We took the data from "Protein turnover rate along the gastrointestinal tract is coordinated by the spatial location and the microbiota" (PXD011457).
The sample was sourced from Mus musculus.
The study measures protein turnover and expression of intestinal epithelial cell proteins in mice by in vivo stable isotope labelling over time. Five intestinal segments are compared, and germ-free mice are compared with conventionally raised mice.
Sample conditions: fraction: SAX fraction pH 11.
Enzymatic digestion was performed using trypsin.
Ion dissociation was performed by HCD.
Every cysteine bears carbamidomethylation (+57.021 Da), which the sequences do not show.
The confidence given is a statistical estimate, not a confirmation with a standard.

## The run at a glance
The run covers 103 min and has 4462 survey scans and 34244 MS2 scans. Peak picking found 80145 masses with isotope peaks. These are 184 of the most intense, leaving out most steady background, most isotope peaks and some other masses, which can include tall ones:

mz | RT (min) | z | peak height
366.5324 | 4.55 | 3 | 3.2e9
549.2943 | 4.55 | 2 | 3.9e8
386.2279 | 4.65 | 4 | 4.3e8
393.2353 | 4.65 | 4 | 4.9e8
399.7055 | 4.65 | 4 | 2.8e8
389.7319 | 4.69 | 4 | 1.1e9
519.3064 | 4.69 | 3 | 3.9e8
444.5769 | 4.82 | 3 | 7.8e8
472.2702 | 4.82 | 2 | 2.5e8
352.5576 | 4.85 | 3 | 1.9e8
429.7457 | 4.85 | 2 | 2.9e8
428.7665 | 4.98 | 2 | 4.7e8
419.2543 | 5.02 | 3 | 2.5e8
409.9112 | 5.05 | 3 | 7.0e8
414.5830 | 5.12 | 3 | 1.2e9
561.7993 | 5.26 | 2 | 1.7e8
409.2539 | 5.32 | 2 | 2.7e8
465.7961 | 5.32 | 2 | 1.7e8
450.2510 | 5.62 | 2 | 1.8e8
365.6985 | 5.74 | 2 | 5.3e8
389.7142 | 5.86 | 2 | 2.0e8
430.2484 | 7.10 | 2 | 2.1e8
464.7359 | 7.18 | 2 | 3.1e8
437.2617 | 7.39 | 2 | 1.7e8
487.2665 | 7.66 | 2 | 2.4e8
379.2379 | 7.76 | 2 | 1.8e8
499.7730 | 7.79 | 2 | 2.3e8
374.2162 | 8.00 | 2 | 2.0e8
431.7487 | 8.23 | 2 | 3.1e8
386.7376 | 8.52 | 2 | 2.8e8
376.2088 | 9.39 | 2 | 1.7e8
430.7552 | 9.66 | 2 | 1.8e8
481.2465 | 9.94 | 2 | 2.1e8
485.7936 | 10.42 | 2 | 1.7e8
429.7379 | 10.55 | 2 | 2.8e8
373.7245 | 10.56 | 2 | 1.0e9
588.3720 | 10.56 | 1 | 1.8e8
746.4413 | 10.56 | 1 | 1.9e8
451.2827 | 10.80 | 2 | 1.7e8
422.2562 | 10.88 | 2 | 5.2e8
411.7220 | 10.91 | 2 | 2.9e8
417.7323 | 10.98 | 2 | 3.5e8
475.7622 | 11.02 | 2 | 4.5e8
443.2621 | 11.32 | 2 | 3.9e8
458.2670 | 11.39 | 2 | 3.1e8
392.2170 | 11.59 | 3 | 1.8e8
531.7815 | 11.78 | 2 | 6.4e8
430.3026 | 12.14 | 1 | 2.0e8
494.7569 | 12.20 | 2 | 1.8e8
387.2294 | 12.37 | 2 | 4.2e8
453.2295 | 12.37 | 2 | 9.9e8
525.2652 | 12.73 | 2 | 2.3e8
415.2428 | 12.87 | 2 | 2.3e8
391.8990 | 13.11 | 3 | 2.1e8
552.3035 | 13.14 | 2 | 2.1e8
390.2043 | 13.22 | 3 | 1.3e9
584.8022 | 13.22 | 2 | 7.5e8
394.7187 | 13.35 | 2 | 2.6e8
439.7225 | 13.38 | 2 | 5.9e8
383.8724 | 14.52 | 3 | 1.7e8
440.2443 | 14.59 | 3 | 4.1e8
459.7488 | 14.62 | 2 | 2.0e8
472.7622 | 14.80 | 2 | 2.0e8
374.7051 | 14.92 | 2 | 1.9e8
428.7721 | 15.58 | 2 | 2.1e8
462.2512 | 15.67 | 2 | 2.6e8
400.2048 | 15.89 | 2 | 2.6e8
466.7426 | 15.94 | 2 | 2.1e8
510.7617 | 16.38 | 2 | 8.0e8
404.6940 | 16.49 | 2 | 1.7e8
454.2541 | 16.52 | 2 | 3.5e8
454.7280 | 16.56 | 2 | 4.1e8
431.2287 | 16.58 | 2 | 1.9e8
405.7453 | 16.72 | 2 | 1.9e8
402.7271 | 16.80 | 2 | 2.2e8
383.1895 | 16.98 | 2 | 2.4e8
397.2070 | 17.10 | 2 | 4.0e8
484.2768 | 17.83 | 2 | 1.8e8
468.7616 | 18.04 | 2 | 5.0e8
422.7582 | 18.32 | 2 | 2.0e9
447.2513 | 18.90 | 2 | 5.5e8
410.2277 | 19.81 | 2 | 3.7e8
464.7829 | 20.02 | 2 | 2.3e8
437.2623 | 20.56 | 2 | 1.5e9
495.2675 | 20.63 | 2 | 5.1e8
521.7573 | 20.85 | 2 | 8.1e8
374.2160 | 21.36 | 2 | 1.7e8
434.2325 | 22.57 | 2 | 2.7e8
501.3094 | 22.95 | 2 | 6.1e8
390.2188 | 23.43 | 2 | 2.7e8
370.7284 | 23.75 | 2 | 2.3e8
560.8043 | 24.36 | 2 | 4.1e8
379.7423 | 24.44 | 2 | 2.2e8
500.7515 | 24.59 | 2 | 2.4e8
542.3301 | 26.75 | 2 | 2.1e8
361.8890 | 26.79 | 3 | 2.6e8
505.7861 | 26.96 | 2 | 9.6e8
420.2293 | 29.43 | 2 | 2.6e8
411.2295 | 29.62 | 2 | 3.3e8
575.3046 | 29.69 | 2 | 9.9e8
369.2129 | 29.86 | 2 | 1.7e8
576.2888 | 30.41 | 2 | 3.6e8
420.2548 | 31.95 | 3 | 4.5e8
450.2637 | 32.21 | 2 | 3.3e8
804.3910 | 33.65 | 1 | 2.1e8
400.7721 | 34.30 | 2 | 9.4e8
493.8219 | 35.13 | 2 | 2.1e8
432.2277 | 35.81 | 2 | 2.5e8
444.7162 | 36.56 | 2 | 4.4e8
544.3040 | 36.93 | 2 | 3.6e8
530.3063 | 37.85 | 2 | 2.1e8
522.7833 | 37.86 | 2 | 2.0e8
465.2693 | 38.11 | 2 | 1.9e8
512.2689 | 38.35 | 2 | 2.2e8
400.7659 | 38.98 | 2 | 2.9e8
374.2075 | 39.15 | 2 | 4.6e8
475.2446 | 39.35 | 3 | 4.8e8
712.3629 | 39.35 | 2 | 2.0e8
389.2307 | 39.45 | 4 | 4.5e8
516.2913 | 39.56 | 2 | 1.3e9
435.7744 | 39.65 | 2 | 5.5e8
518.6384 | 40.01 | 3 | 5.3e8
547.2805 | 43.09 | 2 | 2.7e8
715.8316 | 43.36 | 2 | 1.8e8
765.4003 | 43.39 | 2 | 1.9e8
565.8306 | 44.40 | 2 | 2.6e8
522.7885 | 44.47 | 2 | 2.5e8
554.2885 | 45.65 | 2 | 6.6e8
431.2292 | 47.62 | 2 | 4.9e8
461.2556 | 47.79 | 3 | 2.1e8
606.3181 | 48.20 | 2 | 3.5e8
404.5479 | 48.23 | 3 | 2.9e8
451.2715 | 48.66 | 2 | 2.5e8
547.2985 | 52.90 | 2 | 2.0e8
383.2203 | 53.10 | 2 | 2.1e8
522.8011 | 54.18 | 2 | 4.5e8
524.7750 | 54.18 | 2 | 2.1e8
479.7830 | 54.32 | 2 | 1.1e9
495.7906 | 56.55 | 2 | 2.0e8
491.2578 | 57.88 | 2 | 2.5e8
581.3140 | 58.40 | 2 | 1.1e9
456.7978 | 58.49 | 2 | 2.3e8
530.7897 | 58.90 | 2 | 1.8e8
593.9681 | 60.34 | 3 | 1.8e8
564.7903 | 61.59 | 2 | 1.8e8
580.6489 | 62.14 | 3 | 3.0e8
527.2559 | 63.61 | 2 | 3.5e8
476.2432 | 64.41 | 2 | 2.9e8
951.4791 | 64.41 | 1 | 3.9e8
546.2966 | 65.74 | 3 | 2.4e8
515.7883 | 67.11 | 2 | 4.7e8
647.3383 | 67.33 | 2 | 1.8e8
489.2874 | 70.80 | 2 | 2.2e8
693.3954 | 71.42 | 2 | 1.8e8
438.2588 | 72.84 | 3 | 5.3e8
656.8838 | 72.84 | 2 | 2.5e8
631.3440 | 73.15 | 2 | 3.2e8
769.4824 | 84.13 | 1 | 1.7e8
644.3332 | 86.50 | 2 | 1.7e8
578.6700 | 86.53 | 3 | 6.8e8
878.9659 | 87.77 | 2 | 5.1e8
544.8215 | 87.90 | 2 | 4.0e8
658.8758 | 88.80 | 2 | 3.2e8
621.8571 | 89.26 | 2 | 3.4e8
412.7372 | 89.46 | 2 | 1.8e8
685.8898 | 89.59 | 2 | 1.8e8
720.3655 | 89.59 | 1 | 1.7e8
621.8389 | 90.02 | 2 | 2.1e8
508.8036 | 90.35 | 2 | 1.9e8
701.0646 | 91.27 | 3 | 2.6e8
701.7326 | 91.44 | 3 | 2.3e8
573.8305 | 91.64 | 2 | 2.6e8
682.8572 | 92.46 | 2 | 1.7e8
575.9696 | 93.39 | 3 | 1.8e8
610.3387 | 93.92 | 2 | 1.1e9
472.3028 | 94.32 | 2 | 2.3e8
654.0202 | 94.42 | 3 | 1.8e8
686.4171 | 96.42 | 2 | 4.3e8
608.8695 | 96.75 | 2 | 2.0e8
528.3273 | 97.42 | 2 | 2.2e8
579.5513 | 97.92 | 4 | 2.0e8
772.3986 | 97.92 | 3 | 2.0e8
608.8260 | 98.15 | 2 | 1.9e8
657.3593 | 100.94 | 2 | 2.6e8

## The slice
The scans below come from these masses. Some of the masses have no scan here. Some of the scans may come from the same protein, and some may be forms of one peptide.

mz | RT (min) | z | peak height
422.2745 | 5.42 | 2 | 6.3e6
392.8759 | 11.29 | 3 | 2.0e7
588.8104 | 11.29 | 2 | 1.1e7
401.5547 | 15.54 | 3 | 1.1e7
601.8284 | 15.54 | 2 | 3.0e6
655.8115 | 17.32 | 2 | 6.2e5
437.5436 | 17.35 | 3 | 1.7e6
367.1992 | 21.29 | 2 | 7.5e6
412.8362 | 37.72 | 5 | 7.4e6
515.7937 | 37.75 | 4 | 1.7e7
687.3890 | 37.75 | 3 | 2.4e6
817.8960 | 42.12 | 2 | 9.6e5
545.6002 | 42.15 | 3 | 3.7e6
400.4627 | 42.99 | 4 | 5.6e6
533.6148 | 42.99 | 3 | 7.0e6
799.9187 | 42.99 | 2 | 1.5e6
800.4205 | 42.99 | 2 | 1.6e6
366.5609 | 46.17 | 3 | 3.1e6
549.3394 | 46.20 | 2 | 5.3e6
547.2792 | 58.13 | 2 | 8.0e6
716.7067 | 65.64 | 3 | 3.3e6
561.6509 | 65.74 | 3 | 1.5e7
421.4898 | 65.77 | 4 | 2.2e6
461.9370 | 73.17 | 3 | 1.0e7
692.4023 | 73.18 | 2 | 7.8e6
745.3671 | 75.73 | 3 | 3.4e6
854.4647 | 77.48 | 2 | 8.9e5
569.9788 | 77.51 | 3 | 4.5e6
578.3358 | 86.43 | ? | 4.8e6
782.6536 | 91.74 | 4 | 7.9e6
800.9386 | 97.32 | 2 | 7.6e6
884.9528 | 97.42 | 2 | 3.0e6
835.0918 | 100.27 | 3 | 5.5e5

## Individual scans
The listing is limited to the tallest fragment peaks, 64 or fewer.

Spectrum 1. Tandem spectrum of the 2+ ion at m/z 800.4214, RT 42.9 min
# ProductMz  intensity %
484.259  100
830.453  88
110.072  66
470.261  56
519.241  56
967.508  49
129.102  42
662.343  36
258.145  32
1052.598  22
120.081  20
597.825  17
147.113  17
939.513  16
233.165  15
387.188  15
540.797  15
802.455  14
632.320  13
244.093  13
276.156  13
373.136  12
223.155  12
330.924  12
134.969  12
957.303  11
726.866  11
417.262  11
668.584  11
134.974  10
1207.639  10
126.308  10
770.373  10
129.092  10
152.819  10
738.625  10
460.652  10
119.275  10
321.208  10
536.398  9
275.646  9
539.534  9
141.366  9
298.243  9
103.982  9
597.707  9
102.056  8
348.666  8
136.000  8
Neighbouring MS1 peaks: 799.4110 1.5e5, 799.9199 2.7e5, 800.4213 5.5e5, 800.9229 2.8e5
Fragment ions:
- 147.113: y1 +K
- 276.156: y2 +E
- 519.241: y4 +NE
- 632.320: y5 +I
- 417.262: b3 +FIR
- 830.453: b7
- 967.508: b8 +H
- 484.259: b8++
- 540.797: b9++ +I
- 597.825: b10++ +N
- 662.343: b11++ +E
- 726.866: b12++ +E
- 129.102: y1-H2O
- 258.145: y2-H2O
- 387.188: y3-H2O
- 233.165: a2
- 802.455: a7
- 939.513: a8
- 244.093: NE internal
- 373.136: NEE internal
- 102.056: Imm-E
- 110.072: Imm-H
- 120.081: Imm-F
Best hit: FIRNIGEHINEEK isolated at M+1
Certainty: 0.99
From: 2-5A-dependent ribonuclease (Rnasel, Q05921)

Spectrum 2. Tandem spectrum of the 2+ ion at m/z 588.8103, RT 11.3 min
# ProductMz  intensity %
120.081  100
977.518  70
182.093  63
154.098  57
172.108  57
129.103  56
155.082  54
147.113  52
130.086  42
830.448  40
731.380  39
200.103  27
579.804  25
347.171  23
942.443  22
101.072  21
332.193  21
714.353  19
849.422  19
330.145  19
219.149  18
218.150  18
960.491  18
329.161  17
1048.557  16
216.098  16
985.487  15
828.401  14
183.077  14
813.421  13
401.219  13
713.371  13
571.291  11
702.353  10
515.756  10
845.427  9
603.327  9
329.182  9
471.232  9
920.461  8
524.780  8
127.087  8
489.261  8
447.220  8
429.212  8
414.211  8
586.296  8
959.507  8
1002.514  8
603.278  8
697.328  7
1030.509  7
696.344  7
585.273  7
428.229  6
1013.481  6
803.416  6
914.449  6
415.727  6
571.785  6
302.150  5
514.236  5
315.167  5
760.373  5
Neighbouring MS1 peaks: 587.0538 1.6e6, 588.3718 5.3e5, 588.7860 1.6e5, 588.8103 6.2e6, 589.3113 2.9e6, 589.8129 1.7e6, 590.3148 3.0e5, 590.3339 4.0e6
Fragment ions:
- 147.113: y1 +K
- 218.150: y2 +A
- 332.193: y3 +N
- 447.220: y4 +D
- 603.327: y5 +R
- 731.380: y6 +Q
- 830.448: y7 +V
- 415.727: y7++
- 977.518: y8 +F
- 489.261: y8++
- 1048.557: y9 +A
- 524.780: y9++
- 200.103: b2 +QA
- 347.171: b3 +F
- 845.427: b7
- 1030.509: b9 +NA
- 515.756: b9++
- 129.103: y1-H2O
- 130.086: y1-NH3
- 315.167: y3-NH3
- 586.296: y5-NH3
- 714.353: y6-NH3
- 813.421: y7-NH3
- 959.507: y8-H2O
- 960.491: y8-NH3
- 182.093: b2-H2O
- 183.077: b2-NH3
- 329.161: b3-H2O
- 330.145: b3-NH3
- 428.229: b4-H2O
- 429.212: b4-NH3
- 713.371: b6-NH3
- 828.401: b7-NH3
- 414.211: b7-H2O++
- 942.443: b8-NH3
- 471.232: b8-H2O++
- 1013.481: b9-NH3
- 101.072: a1
- 172.108: a2
- 1002.514: a9
- 579.804: precursor-H2O++
- 514.236: QRDN internal
- 120.081: Imm-F
Best hit: QAFVQRDNAK
Certainty: 0.99
From: Electrogenic aspartate/glutamate antiporter SLC25A13, mitochondrial (Slc25a13, Q9QXX4)

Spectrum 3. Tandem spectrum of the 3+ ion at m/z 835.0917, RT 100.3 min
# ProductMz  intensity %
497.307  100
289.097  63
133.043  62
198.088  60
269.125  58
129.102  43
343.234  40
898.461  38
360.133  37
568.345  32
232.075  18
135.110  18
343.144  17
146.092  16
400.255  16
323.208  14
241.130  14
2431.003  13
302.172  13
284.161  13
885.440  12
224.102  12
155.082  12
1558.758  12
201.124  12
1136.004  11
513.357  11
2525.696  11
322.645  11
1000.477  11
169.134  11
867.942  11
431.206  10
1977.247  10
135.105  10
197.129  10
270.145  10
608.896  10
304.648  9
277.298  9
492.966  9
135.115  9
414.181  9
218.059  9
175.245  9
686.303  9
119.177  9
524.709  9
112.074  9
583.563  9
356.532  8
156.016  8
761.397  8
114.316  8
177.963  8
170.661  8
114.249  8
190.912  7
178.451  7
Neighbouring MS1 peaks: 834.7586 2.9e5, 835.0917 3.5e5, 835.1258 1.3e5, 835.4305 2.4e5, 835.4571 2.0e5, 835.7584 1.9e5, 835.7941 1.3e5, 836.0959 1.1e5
Fragment ions:
- 343.234: y3 +PVK
- 400.255: y4 +G
- 497.307: y5 +P
- 568.345: y6 +A
- 1000.477: y10
- 289.097: b3 +AGC
- 360.133: b4 +A
- 129.102: y1-H2O
- 284.161: TSL-H2O internal
- 302.172: TSL internal
- 133.043: Imm-C(cam)
Best hit: AGCAVTSLLASELTKDDAMAPGPVK isolated at M+1
Certainty: 0.90
From: Protein diaphanous homolog 1 (Diaph1, O08808)

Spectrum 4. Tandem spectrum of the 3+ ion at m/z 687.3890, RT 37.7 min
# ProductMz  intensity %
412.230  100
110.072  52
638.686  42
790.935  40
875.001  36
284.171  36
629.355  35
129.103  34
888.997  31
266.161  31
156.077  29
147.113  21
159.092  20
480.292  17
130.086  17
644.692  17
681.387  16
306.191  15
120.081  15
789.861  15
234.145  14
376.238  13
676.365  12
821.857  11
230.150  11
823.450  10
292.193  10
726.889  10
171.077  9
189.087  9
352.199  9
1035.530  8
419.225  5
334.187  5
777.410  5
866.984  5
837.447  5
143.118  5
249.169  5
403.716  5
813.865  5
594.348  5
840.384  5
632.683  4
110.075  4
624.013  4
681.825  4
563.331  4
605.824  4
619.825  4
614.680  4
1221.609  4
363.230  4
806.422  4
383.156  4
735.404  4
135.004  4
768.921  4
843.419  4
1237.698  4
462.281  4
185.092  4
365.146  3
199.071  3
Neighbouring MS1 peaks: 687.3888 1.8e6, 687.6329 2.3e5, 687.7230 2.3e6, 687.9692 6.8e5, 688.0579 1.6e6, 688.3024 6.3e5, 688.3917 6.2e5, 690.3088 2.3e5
Fragment ions:
- 147.113: y1 +K
- 284.171: y2 +H
- 480.292: y4 +PV
- 1237.698: y10
- 249.169: b4++
- 306.191: b5++ +N
- 823.450: b7 +PD
- 412.230: b7++
- 619.825: b10++ +TQW
- 676.365: b11++ +I
- 726.889: b12++ +T
- 790.935: b13++ +K
- 888.997: b15++ +PV
- 129.103: y1-H2O
- 130.086: y1-NH3
- 266.161: y2-H2O
- 462.281: y4-H2O
- 594.348: b5-NH3
- 806.422: b7-NH3
- 403.716: b7-NH3++
- 1035.530: b9-NH3
- 1221.609: b10-NH3
- 681.387: precursor-H2O+++
- 230.150: TK internal
- 334.187: PVH internal
- 110.072: Imm-H
- 159.092: Imm-W
Best hit: AIRRNPDTQWITKPVHK
Certainty: 0.99
From: Large ribosomal subunit protein eL15 (Rpl15, Q9CZM2)

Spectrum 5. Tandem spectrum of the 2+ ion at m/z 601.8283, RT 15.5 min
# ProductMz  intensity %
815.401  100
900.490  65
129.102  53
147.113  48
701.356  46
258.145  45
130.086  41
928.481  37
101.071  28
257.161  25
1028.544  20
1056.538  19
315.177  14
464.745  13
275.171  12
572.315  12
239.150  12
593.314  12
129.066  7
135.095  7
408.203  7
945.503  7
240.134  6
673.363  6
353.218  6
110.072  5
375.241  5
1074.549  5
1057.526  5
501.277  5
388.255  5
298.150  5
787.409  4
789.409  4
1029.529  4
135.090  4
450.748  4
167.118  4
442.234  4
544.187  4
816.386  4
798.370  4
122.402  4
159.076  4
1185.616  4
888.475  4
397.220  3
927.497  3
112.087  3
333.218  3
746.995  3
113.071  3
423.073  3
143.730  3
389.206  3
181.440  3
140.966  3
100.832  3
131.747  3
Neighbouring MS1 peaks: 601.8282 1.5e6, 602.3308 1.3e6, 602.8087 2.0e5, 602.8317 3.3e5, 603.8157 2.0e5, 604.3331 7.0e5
Fragment ions:
- 147.113: y1 +K
- 275.171: y2 +Q
- 388.255: y3 +L
- 789.409: y7
- 888.475: y8 +V
- 159.076: b2 +AS
- 315.177: b3 +R
- 501.277: b5 +VS
- 572.315: b6 +A
- 701.356: b7 +E
- 815.401: b8 +N
- 408.203: b8++
- 928.481: b9 +L
- 464.745: b9++
- 1056.538: b10 +Q
- 129.102: y1-H2O
- 130.086: y1-NH3
- 257.161: y2-H2O
- 258.145: y2-NH3
- 298.150: b3-NH3
- 397.220: b4-NH3
- 798.370: b8-NH3
- 673.363: a7
- 787.409: a8
- 900.490: a9
- 1028.544: a10
- 593.314: precursor-NH3++
- 101.071: Imm-Q
- 112.087: Imm-R-NH3
Best hit: ASRVSAENLQK
Certainty: 0.99
From: Protein diaphanous homolog 1 (Diaph1, O08808)

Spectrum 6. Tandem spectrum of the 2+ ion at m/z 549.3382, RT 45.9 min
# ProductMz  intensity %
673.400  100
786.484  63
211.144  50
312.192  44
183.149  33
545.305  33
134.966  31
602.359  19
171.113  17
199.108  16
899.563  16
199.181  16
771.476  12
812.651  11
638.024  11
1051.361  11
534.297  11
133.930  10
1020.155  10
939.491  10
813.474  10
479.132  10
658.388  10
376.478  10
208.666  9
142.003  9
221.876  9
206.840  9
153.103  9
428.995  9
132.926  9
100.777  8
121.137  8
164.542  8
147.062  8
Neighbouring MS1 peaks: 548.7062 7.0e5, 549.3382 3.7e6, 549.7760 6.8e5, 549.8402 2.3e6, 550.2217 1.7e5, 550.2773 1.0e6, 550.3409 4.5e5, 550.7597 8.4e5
Fragment ions:
- 602.359: y5
- 673.400: y6 +A
- 786.484: y7 +I
- 899.563: y8 +L
- 199.108: b2 +TP
- 312.192: b3 +L
- 171.113: a2
- 183.149: PL-CO internal
- 211.144: PL internal
Best hit: TPLIAAVERK
Certainty: 0.90
From: 2-5A-dependent ribonuclease (Rnasel, Q05921)

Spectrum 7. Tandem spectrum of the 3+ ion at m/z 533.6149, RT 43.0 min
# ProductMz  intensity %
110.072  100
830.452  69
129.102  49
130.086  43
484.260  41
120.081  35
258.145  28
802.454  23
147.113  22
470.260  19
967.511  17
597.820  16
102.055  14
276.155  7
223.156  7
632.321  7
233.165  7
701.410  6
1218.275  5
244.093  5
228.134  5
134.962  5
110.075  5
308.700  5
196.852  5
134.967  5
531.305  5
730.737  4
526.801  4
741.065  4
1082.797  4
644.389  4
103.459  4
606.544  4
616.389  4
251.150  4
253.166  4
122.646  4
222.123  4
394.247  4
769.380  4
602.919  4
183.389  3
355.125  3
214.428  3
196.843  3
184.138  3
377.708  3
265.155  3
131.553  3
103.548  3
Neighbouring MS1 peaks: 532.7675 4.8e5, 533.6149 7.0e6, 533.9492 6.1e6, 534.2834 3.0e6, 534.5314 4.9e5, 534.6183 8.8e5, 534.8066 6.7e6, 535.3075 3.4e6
Fragment ions:
- 147.113: y1 +K
- 276.155: y2 +E
- 632.321: y5 +INE
- 769.380: y6 +H
- 531.305: b4
- 644.389: b5 +I
- 701.410: b6 +G
- 830.452: b7 +E
- 967.511: b8 +H
- 484.260: b8++
- 597.820: b10++ +IN
- 129.102: y1-H2O
- 130.086: y1-NH3
- 258.145: y2-H2O
- 233.165: a2
- 616.389: a5
- 802.454: a7
- 223.156: HI-CO internal
- 228.134: NI internal
- 244.093: NE internal
- 251.150: HI internal
- 102.055: Imm-E
- 110.072: Imm-H
- 120.081: Imm-F
Best hit: FIRNIGEHINEEK
Certainty: 0.99
From: 2-5A-dependent ribonuclease (Rnasel, Q05921)

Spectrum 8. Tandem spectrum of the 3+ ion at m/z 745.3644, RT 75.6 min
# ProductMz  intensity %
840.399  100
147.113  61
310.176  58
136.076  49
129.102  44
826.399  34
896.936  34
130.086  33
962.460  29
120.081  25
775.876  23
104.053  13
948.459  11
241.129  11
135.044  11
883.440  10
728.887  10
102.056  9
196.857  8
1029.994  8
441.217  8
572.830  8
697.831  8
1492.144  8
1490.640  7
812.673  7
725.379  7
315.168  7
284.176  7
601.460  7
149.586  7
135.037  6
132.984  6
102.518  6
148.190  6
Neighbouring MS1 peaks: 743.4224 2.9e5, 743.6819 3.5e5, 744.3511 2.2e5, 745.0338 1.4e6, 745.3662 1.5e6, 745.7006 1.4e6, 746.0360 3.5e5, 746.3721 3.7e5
Fragment ions:
- 147.113: y1 +K
- 310.176: y2 +Y
- 441.217: y3 +M
- 697.831: b12++
- 775.876: b14++ +VG
- 840.399: b15++ +E
- 896.936: b16++ +L
- 962.460: b17++ +M
- 129.102: y1-H2O
- 130.086: y1-NH3
- 241.129: b2-NH3
- 102.056: Imm-E
- 104.053: Imm-M
- 120.081: Imm-F
- 136.076: Imm-Y
Best hit: TRMQNQRSTGSFVGELMYK isolated at M+1
Certainty: 0.90
From: Electrogenic aspartate/glutamate antiporter SLC25A13, mitochondrial (Slc25a13, Q9QXX4)

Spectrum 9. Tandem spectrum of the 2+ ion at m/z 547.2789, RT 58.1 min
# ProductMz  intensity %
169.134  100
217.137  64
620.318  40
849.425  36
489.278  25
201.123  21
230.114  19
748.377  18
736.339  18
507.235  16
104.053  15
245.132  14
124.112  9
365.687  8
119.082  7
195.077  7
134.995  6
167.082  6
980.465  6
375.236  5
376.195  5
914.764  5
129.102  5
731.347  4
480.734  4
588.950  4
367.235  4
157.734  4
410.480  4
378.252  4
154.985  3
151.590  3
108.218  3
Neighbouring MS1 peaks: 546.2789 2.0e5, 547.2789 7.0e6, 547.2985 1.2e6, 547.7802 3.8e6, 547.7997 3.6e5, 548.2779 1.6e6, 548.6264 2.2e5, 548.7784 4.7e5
Fragment ions:
- 375.236: y3 +SRL
- 489.278: y4 +N
- 620.318: y5 +M
- 748.377: y6 +Q
- 849.425: y7 +T
- 980.465: y8 +M
- 245.132: b2 +LM
- 731.347: y6-NH3
- 365.687: y6-H2O++
- 217.137: a2
- 230.114: TQ internal
- 104.053: Imm-M
Best hit: LMTQMNSRL
Certainty: 0.99
From: Hydroxysteroid dehydrogenase-like protein 2 (Hsdl2, Q2TPA8)

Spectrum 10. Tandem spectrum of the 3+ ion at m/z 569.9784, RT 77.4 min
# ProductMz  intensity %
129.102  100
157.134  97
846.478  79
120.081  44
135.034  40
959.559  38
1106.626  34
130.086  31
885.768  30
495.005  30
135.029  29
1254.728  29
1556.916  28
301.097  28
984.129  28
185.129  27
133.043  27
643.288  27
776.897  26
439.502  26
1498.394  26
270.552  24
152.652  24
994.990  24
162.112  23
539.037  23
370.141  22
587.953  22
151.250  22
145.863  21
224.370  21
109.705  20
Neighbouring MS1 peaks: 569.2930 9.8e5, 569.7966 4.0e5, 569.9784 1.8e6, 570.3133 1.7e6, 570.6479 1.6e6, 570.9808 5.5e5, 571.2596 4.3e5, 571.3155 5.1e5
Fragment ions:
- 846.478: y9
- 959.559: y10 +I
- 1106.626: y11 +F
- 185.129: b2 +LA
- 129.102: y1-H2O
- 130.086: y1-NH3
- 157.134: a2
- 120.081: Imm-F
- 133.043: Imm-C(cam)
Best hit: LAGCTVFITGASRGIGK
Certainty: 0.90
From: Hydroxysteroid dehydrogenase-like protein 2 (Hsdl2, Q2TPA8)

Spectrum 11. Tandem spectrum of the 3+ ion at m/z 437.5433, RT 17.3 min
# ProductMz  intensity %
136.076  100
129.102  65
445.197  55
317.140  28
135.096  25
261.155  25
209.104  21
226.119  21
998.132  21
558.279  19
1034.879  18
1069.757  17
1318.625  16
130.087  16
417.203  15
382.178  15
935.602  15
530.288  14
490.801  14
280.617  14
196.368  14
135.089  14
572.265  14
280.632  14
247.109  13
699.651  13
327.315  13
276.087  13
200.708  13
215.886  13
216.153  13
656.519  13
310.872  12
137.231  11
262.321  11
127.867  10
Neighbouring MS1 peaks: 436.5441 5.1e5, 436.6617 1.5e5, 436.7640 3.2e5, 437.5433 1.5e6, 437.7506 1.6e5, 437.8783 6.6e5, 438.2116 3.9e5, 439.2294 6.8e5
Fragment ions:
- 261.155: y2 +NK
- 317.140: b2 +CR
- 445.197: b3 +Q
- 558.279: b4 +I
- 129.102: y1-H2O
- 130.087: y1-NH3
- 572.265: y5-H2O
- 417.203: a3
- 530.288: a4
- 136.076: Imm-Y
Best hit: CRQIYEEANK
Certainty: 0.90
From: Crooked neck-like protein 1 (Crnkl1, P63154)

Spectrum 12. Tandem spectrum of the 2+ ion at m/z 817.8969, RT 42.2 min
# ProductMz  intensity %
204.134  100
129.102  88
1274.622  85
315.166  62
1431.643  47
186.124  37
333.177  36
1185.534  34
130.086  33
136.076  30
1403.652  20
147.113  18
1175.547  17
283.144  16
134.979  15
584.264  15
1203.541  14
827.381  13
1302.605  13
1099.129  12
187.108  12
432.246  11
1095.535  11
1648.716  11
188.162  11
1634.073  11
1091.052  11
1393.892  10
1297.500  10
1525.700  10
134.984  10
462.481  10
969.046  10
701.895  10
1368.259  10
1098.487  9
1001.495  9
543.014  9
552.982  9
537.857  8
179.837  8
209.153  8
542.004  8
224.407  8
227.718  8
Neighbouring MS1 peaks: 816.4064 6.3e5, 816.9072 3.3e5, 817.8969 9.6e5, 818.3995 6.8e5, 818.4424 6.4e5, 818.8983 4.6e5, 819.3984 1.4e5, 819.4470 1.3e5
Fragment ions:
- 147.113: y1 +K
- 204.134: y2 +G
- 333.177: y3 +E
- 432.246: y4 +V
- 827.381: b6
- 1203.541: b10
- 1302.605: b11 +V
- 1431.643: b12 +E
- 129.102: y1-H2O
- 130.086: y1-NH3
- 186.124: y2-H2O
- 187.108: y2-NH3
- 315.166: y3-H2O
- 1098.487: b9-H2O
- 1185.534: b10-H2O
- 283.144: a2
- 1175.547: a10
- 1274.622: a11
- 1403.652: a12
- 136.076: Imm-Y
Best hit: YFQRMTTTSSVEGK
Certainty: 0.90
From: Dihydrofolate reductase (Dhfr, P00375)

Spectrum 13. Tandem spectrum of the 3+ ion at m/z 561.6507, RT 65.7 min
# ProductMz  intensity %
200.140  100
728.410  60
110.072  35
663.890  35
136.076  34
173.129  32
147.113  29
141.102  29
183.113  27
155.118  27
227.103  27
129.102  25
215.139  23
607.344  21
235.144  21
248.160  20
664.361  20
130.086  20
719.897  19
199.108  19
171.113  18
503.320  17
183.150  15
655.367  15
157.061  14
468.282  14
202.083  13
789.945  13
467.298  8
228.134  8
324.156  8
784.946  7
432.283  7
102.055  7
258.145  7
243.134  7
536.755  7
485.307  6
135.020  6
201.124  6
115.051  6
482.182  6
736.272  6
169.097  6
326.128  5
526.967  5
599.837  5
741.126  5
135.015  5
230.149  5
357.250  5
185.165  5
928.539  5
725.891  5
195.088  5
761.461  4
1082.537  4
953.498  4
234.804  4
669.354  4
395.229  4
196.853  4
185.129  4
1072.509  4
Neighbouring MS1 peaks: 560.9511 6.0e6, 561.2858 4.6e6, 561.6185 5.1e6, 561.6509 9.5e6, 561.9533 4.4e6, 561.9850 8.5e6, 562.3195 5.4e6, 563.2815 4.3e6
Fragment ions:
- 147.113: y1 +K
- 357.250: y3 +PL
- 485.307: y4 +Q
- 607.344: y10++
- 663.890: y11++ +L
- 728.410: y12++ +E
- 784.946: y13++ +I
- 228.134: b2 +NI
- 129.102: y1-H2O
- 130.086: y1-NH3
- 467.298: y4-H2O
- 468.282: y4-NH3
- 655.367: y11-NH3++
- 719.897: y12-NH3++
- 200.140: a2
- 102.055: Imm-E
Best hit: NIELAVMRRDQPLK
Certainty: 0.99
From: Proteasome subunit alpha type-7 (Psma7, Q9Z2U0)

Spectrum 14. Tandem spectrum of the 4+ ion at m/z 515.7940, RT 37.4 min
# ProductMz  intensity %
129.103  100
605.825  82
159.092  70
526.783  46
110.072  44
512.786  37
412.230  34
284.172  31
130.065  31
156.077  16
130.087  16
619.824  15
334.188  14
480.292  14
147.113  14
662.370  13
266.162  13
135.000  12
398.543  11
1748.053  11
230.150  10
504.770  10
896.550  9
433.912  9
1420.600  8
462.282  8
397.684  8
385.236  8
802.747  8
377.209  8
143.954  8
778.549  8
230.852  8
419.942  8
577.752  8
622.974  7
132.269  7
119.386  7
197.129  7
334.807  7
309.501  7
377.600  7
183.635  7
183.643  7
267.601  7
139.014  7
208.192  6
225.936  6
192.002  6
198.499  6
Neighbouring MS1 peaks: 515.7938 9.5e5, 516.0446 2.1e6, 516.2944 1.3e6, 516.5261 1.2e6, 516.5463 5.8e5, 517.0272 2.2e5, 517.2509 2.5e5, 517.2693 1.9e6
Same neutral mass as scan 4, in a different charge state and at about the same time. Recurring here: scan 4's b7++, b10++, y1, y2 and y4.
Fragment ions:
- 147.113: y1 +K
- 284.172: y2 +H
- 480.292: y4 +PV
- 412.230: b7++
- 526.783: b9++ +TQ
- 619.824: b10++ +W
- 129.103: y1-H2O
- 130.087: y1-NH3
- 266.162: y2-H2O
- 462.282: y4-H2O
- 334.188: PVH internal
- 110.072: Imm-H
- 159.092: Imm-W
Best hit: AIRRNPDTQWITKPVHK
Certainty: 0.90
From: Large ribosomal subunit protein eL15 (Rpl15, Q9CZM2)

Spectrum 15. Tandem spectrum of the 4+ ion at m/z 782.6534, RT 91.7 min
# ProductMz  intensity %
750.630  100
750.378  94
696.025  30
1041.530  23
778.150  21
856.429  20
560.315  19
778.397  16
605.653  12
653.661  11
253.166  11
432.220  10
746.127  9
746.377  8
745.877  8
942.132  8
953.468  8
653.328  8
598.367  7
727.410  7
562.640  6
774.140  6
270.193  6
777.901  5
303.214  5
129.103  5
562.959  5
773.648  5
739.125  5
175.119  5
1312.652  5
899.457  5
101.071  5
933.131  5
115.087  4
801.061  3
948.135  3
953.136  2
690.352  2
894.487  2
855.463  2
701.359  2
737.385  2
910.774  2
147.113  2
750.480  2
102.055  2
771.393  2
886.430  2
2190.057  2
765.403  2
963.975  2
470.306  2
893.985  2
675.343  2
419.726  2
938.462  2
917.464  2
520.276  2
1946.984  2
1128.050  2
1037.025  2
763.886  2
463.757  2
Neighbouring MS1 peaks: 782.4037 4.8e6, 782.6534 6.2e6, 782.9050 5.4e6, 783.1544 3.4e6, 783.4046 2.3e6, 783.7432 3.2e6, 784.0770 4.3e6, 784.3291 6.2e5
Fragment ions: none made
Best hit: unknown

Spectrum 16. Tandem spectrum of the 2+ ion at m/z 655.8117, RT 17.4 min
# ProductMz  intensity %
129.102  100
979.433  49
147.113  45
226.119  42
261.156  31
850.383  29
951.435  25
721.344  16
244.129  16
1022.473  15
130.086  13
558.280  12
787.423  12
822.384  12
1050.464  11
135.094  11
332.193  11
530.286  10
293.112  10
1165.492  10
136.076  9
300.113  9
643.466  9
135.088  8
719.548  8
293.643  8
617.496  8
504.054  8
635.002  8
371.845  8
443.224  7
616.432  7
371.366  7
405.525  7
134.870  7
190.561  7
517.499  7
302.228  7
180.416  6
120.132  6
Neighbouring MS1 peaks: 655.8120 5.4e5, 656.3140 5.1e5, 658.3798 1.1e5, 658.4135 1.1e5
Fragment ions:
- 147.113: y1 +K
- 261.156: y2 +N
- 332.193: y3 +A
- 558.280: b4
- 721.344: b5 +Y
- 850.383: b6 +E
- 979.433: b7 +E
- 1050.464: b8 +A
- 129.102: y1-H2O
- 130.086: y1-NH3
- 244.129: y2-NH3
- 443.224: y4-H2O
- 300.113: b2-NH3
- 530.286: a4
- 951.435: a7
- 1022.473: a8
- 293.112: YE internal
- 136.076: Imm-Y
Best hit: CRQIYEEANK
Certainty: 0.99
From: Crooked neck-like protein 1 (Crnkl1, P63154)

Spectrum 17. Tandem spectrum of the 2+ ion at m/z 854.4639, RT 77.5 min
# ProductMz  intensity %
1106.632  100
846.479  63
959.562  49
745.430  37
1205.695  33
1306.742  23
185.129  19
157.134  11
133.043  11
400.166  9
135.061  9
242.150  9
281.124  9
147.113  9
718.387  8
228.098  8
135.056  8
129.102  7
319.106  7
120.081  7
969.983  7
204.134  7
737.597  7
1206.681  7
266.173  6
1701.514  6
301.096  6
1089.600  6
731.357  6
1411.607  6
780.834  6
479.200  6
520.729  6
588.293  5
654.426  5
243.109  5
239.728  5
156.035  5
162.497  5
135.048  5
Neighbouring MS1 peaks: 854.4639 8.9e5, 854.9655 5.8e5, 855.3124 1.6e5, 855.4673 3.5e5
Same neutral mass as scan 10, at another charge and at about the same time. The peaks in common include scan 10's b2, y9, y10 and y11.
Fragment ions:
- 147.113: y1 +K
- 204.134: y2 +G
- 745.430: y8
- 846.479: y9 +T
- 959.562: y10 +I
- 1106.632: y11 +F
- 1205.695: y12 +V
- 1306.742: y13 +T
- 185.129: b2 +LA
- 242.150: b3 +G
- 129.102: y1-H2O
- 1089.600: y11-NH3
- 731.357: b7-H2O
- 157.134: a2
- 301.096: GCT-H2O internal
- 319.106: GCT internal
- 120.081: Imm-F
- 133.043: Imm-C(cam)
Best hit: LAGCTVFITGASRGIGK
Certainty: 0.99
From: Hydroxysteroid dehydrogenase-like protein 2 (Hsdl2, Q2TPA8)

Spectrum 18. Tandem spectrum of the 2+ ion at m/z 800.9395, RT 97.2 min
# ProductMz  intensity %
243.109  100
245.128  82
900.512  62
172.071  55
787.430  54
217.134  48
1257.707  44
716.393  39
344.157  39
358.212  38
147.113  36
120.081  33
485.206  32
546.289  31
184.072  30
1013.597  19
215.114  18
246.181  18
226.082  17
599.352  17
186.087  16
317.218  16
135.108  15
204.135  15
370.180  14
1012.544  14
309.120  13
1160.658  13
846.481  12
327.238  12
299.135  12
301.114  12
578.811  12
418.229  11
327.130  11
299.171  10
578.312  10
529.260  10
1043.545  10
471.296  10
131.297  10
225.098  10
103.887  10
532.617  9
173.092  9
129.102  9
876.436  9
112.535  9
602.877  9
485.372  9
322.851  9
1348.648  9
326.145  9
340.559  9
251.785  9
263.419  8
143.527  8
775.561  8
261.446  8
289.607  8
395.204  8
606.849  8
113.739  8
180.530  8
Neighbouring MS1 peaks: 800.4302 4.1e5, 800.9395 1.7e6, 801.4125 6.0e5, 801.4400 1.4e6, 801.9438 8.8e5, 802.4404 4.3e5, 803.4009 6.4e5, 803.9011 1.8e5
Fragment ions:
- 147.113: y1 +K
- 246.181: y2 +V
- 418.229: y4 +GD
- 546.289: y5 +Q
- 716.393: y7 +GI
- 787.430: y8 +A
- 900.512: y9 +I
- 1013.597: y10 +I
- 1160.658: y11 +F
- 1257.707: y12 +P
- 172.071: b2 +NG
- 243.109: b3 +A
- 344.157: b4 +T
- 129.102: y1-H2O
- 529.260: y5-NH3
- 225.098: b3-H2O
- 226.082: b3-NH3
- 326.145: b4-H2O
- 327.130: b4-NH3
- 215.114: a3
- 173.092: AT internal
- 186.087: QG internal
- 217.134: PF-CO internal
- 245.128: PF internal
- 299.171: GIQ internal
- 301.114: QGD internal
- 358.212: PFI internal
- 471.296: PFII internal
- 599.352: PFIIAG internal
- 120.081: Imm-F
Best hit: NGATPFIIAGIQGDVK
Certainty: 0.99
From: 2-5A-dependent ribonuclease (Rnasel, Q05921)

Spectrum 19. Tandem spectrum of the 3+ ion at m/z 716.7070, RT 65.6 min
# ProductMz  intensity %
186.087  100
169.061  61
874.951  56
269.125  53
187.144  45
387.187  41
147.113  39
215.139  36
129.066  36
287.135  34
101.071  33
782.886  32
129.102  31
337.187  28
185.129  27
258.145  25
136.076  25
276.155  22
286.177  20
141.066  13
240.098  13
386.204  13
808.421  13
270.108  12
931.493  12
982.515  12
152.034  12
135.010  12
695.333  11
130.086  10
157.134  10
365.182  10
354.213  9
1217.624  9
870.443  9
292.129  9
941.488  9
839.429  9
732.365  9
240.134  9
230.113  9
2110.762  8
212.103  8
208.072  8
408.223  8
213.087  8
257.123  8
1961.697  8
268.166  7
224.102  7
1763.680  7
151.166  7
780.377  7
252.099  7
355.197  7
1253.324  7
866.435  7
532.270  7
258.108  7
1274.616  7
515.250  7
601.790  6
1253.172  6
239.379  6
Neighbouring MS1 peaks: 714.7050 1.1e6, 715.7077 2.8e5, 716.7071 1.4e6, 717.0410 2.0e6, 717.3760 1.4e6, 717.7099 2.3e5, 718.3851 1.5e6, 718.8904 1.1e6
Fragment ions:
- 147.113: y1 +K
- 276.155: y2 +E
- 532.270: y4 +QQ
- 695.333: y5 +Y
- 808.421: y6 +L
- 732.365: y11++
- 782.886: y12++ +T
- 839.429: y13++ +L
- 874.951: y14++ +A
- 931.493: y15++ +L
- 186.087: b2 +GQ
- 287.135: b3 +T
- 129.102: y1-H2O
- 130.086: y1-NH3
- 258.145: y2-H2O
- 386.204: y3-H2O
- 387.187: y3-NH3
- 515.250: y4-NH3
- 866.435: y14-NH3++
- 169.061: b2-NH3
- 269.125: b3-H2O
- 270.108: b3-NH3
- 157.134: LA-CO internal
- 185.129: LA internal
- 187.144: TL-CO internal
- 212.103: QT-H2O internal
- 215.139: TL internal
- 230.113: QT internal
- 240.098: QE-H2O internal
- 257.123: QQ internal
- 258.108: QE internal
- 268.166: TLA-H2O internal
- 286.177: TLA internal
- 292.129: YQ internal
- 101.071: Imm-Q
- 136.076: Imm-Y
Best hit: GQTLALTQQQRDLYQQEK
Certainty: 0.99
From: Calcium-transporting ATPase type 2C member 1 (Atp2c1, Q80XR2)

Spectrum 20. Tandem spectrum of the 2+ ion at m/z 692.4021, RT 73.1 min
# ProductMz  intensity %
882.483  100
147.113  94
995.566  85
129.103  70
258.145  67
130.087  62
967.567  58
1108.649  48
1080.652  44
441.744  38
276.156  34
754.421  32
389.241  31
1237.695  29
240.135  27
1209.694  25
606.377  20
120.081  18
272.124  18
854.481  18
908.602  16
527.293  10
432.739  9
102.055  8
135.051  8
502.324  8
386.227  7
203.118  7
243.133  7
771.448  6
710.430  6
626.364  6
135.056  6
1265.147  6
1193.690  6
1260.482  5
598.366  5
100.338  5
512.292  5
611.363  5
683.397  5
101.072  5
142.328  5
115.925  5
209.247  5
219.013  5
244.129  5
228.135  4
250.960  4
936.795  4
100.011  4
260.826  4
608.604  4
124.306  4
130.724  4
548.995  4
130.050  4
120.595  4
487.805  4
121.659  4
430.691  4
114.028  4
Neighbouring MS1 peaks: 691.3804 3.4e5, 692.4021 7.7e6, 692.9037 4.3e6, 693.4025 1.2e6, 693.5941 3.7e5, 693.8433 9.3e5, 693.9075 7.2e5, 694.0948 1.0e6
Fragment ions:
- 147.113: y1 +K
- 276.156: y2 +E
- 389.241: y3 +L
- 502.324: y4 +L
- 606.377: y10++
- 272.124: b3 +GDV
- 527.293: b5 +VR
- 626.364: b6 +V
- 754.421: b7 +Q
- 882.483: b8 +Q
- 441.744: b8++
- 995.566: b9 +L
- 1108.649: b10 +L
- 1237.695: b11 +E
- 129.103: y1-H2O
- 130.087: y1-NH3
- 258.145: y2-H2O
- 432.739: b8-H2O++
- 244.129: a3
- 598.366: a6
- 854.481: a8
- 967.567: a9
- 1080.652: a10
- 1209.694: a11
- 683.397: precursor-H2O++
- 228.135: VQ internal
- 243.133: LE internal
- 512.292: RVQQ internal
- 101.072: Imm-Q
- 102.055: Imm-E
Best hit: GDVVRVQQLLEK
Certainty: 0.99
From: 2-5A-dependent ribonuclease (Rnasel, Q05921)

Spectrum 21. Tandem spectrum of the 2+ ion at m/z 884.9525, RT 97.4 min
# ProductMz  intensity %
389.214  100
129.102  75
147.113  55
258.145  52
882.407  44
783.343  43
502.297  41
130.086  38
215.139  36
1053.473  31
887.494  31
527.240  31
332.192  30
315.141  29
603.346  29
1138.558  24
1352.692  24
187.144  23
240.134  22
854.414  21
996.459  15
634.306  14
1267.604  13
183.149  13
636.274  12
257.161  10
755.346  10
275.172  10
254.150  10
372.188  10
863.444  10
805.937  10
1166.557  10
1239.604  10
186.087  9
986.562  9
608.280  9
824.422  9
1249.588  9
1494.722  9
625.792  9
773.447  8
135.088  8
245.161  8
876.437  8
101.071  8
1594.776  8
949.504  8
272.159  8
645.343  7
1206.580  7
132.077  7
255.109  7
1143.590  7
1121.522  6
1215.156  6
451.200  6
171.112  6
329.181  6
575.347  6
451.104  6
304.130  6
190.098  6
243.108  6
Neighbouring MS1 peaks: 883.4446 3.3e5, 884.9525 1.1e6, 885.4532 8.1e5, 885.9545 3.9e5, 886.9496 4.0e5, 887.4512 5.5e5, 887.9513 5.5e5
Fragment ions:
- 147.113: y1 +K
- 275.172: y2 +Q
- 332.192: y3 +G
- 389.214: y4 +G
- 502.297: y5 +L
- 603.346: y6 +T
- 773.447: y8 +GL
- 887.494: y9 +N
- 986.562: y10 +V
- 805.937: y15++
- 315.141: b2 +(carb)-DR
- 636.274: b5 +SSF
- 783.343: b6 +F
- 882.407: b7 +V
- 996.459: b8 +N
- 1053.473: b9 +G
- 527.240: b9++
- 1166.557: b10 +L
- 1267.604: b11 +T
- 634.306: b11++
- 1494.722: b14 +LGG
- 129.102: y1-H2O
- 130.086: y1-NH3
- 257.161: y2-H2O
- 258.145: y2-NH3
- 372.188: y4-NH3
- 1249.588: b11-H2O
- 625.792: b11-NH3++
- 608.280: a5
- 755.346: a6
- 854.414: a7
- 1138.558: a10
- 1239.604: a11
- 876.437: precursor-NH3++
- 171.112: GL internal
- 186.087: GQ internal
- 187.144: LT-CO internal
- 215.139: LT internal
- 243.108: GGQ internal
- 254.150: GLT-H2O internal
- 272.159: GLT internal
- 329.181: TLGG internal
- 101.071: Imm-Q
Best hit: (carb)-DRSSFFVNGLTLGGQK
Certainty: 0.70
From: Profilin-1 (Pfn1, P62962), if the peptide is right

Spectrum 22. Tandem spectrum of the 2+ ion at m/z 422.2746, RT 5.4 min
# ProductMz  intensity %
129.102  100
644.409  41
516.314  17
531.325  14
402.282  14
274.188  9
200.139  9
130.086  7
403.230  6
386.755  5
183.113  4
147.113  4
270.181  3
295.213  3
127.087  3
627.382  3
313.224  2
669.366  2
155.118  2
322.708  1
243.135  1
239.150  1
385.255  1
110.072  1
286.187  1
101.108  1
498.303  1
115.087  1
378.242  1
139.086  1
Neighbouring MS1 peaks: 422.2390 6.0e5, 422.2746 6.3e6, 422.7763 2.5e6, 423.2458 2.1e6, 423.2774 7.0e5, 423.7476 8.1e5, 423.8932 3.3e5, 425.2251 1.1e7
Fragment ions:
- 147.113: y1 +K
- 402.282: y3 +VR
- 531.325: y4 +E
- 644.409: y5 +L
- 322.708: y5++
- 386.755: y6++ +K
- 200.139: b2 +AK
- 313.224: b3 +L
- 129.102: y1-H2O
- 130.086: y1-NH3
- 286.187: y2-NH3
- 385.255: y3-NH3
- 627.382: y5-NH3
- 378.242: y6-NH3++
- 183.113: b2-NH3
- 295.213: b3-H2O
- 243.135: LE internal
- 498.303: LEVR internal
- 101.108: Imm-K
Best hit: AKLEVRK
Certainty: 0.85

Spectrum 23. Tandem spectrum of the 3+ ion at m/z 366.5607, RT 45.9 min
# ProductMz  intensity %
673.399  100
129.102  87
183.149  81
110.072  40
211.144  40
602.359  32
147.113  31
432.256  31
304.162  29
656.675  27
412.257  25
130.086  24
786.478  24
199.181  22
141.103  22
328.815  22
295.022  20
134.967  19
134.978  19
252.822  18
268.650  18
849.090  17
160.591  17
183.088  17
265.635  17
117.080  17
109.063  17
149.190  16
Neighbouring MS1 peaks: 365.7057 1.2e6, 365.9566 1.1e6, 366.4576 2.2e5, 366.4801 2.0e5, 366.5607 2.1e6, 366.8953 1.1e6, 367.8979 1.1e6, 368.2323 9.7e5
Same neutral mass as scan 6, at another charge and at about the same time. The peaks in common include that scan's y5, y6 and y7.
Fragment ions:
- 147.113: y1 +K
- 432.256: y3 +ER
- 602.359: y5 +AV
- 673.399: y6 +A
- 786.478: y7 +I
- 129.102: y1-H2O
- 130.086: y1-NH3
Best hit: TPLIAAVERK
Certainty: 0.99
From: 2-5A-dependent ribonuclease (Rnasel, Q05921)

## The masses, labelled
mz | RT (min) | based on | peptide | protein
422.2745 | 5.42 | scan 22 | AKLEVRK | -
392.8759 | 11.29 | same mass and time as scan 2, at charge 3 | QAFVQRDNAK | Slc25a13
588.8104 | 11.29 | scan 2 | QAFVQRDNAK | Slc25a13
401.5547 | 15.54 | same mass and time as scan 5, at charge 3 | ASRVSAENLQK | Diaph1
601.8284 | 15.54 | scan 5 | ASRVSAENLQK | Diaph1
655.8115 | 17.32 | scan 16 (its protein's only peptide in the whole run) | CRQIYEEANK | Crnkl1 (rests on one peptide)
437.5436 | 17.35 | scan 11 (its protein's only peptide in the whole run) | CRQIYEEANK | Crnkl1 (rests on one peptide)
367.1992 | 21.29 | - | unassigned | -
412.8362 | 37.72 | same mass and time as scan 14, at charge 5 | AIRRNPDTQWITKPVHK | Rpl15
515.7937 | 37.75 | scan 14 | AIRRNPDTQWITKPVHK | Rpl15
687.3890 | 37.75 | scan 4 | AIRRNPDTQWITKPVHK | Rpl15
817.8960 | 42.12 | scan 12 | YFQRMTTTSSVEGK | Dhfr
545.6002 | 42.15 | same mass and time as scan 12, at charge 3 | YFQRMTTTSSVEGK | Dhfr
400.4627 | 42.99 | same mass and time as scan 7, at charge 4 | FIRNIGEHINEEK | Rnasel
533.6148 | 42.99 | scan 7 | FIRNIGEHINEEK | Rnasel
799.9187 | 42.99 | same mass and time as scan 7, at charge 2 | FIRNIGEHINEEK | Rnasel
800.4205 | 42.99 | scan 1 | FIRNIGEHINEEK isolated at M+1 | Rnasel
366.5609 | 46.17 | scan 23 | TPLIAAVERK | Rnasel
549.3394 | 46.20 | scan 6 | TPLIAAVERK | Rnasel
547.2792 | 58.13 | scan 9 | LMTQMNSRL | Hsdl2
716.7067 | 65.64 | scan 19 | GQTLALTQQQRDLYQQEK | Atp2c1
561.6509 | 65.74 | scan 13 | NIELAVMRRDQPLK | Psma7
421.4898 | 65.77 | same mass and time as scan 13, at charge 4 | NIELAVMRRDQPLK | Psma7
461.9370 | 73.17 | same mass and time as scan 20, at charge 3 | GDVVRVQQLLEK | Rnasel
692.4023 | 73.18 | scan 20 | GDVVRVQQLLEK | Rnasel
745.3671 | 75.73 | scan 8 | TRMQNQRSTGSFVGELMYK isolated at M+1 | Slc25a13
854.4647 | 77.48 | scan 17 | LAGCTVFITGASRGIGK | Hsdl2
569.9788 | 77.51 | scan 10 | LAGCTVFITGASRGIGK | Hsdl2
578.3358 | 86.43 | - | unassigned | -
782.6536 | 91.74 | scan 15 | unassigned | -
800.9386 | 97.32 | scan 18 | NGATPFIIAGIQGDVK | Rnasel
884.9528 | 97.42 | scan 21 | (carb)-DRSSFFVNGLTLGGQK (uncertain) | Pfn1, if the peptide is right
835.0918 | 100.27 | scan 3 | AGCAVTSLLASELTKDDAMAPGPVK isolated at M+1 | Diaph1

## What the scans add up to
- Scans 1, 6, 7, 18, 20 and 23: 4 peptides of 2-5A-dependent ribonuclease (Rnasel, Q05921). These scans cover residues 36-47, 91-106, 241-250 and 664-676 of its 735 residues.
- Scans 2 and 8: 2 peptides of Electrogenic aspartate/glutamate antiporter SLC25A13, mitochondrial (Slc25a13, Q9QXX4). These scans cover residues 165-174 and 355-373 of its 676 residues.
- Scans 3 and 5: 2 peptides of Protein diaphanous homolog 1 (Diaph1, O08808). These scans cover residues 1030-1040 and 1208-1232 of its 1255 residues.
- Scans 9, 10 and 17: 2 peptides of Hydroxysteroid dehydrogenase-like protein 2 (Hsdl2, Q2TPA8). These scans cover residues 8-24 and 482-490 of its 490 residues.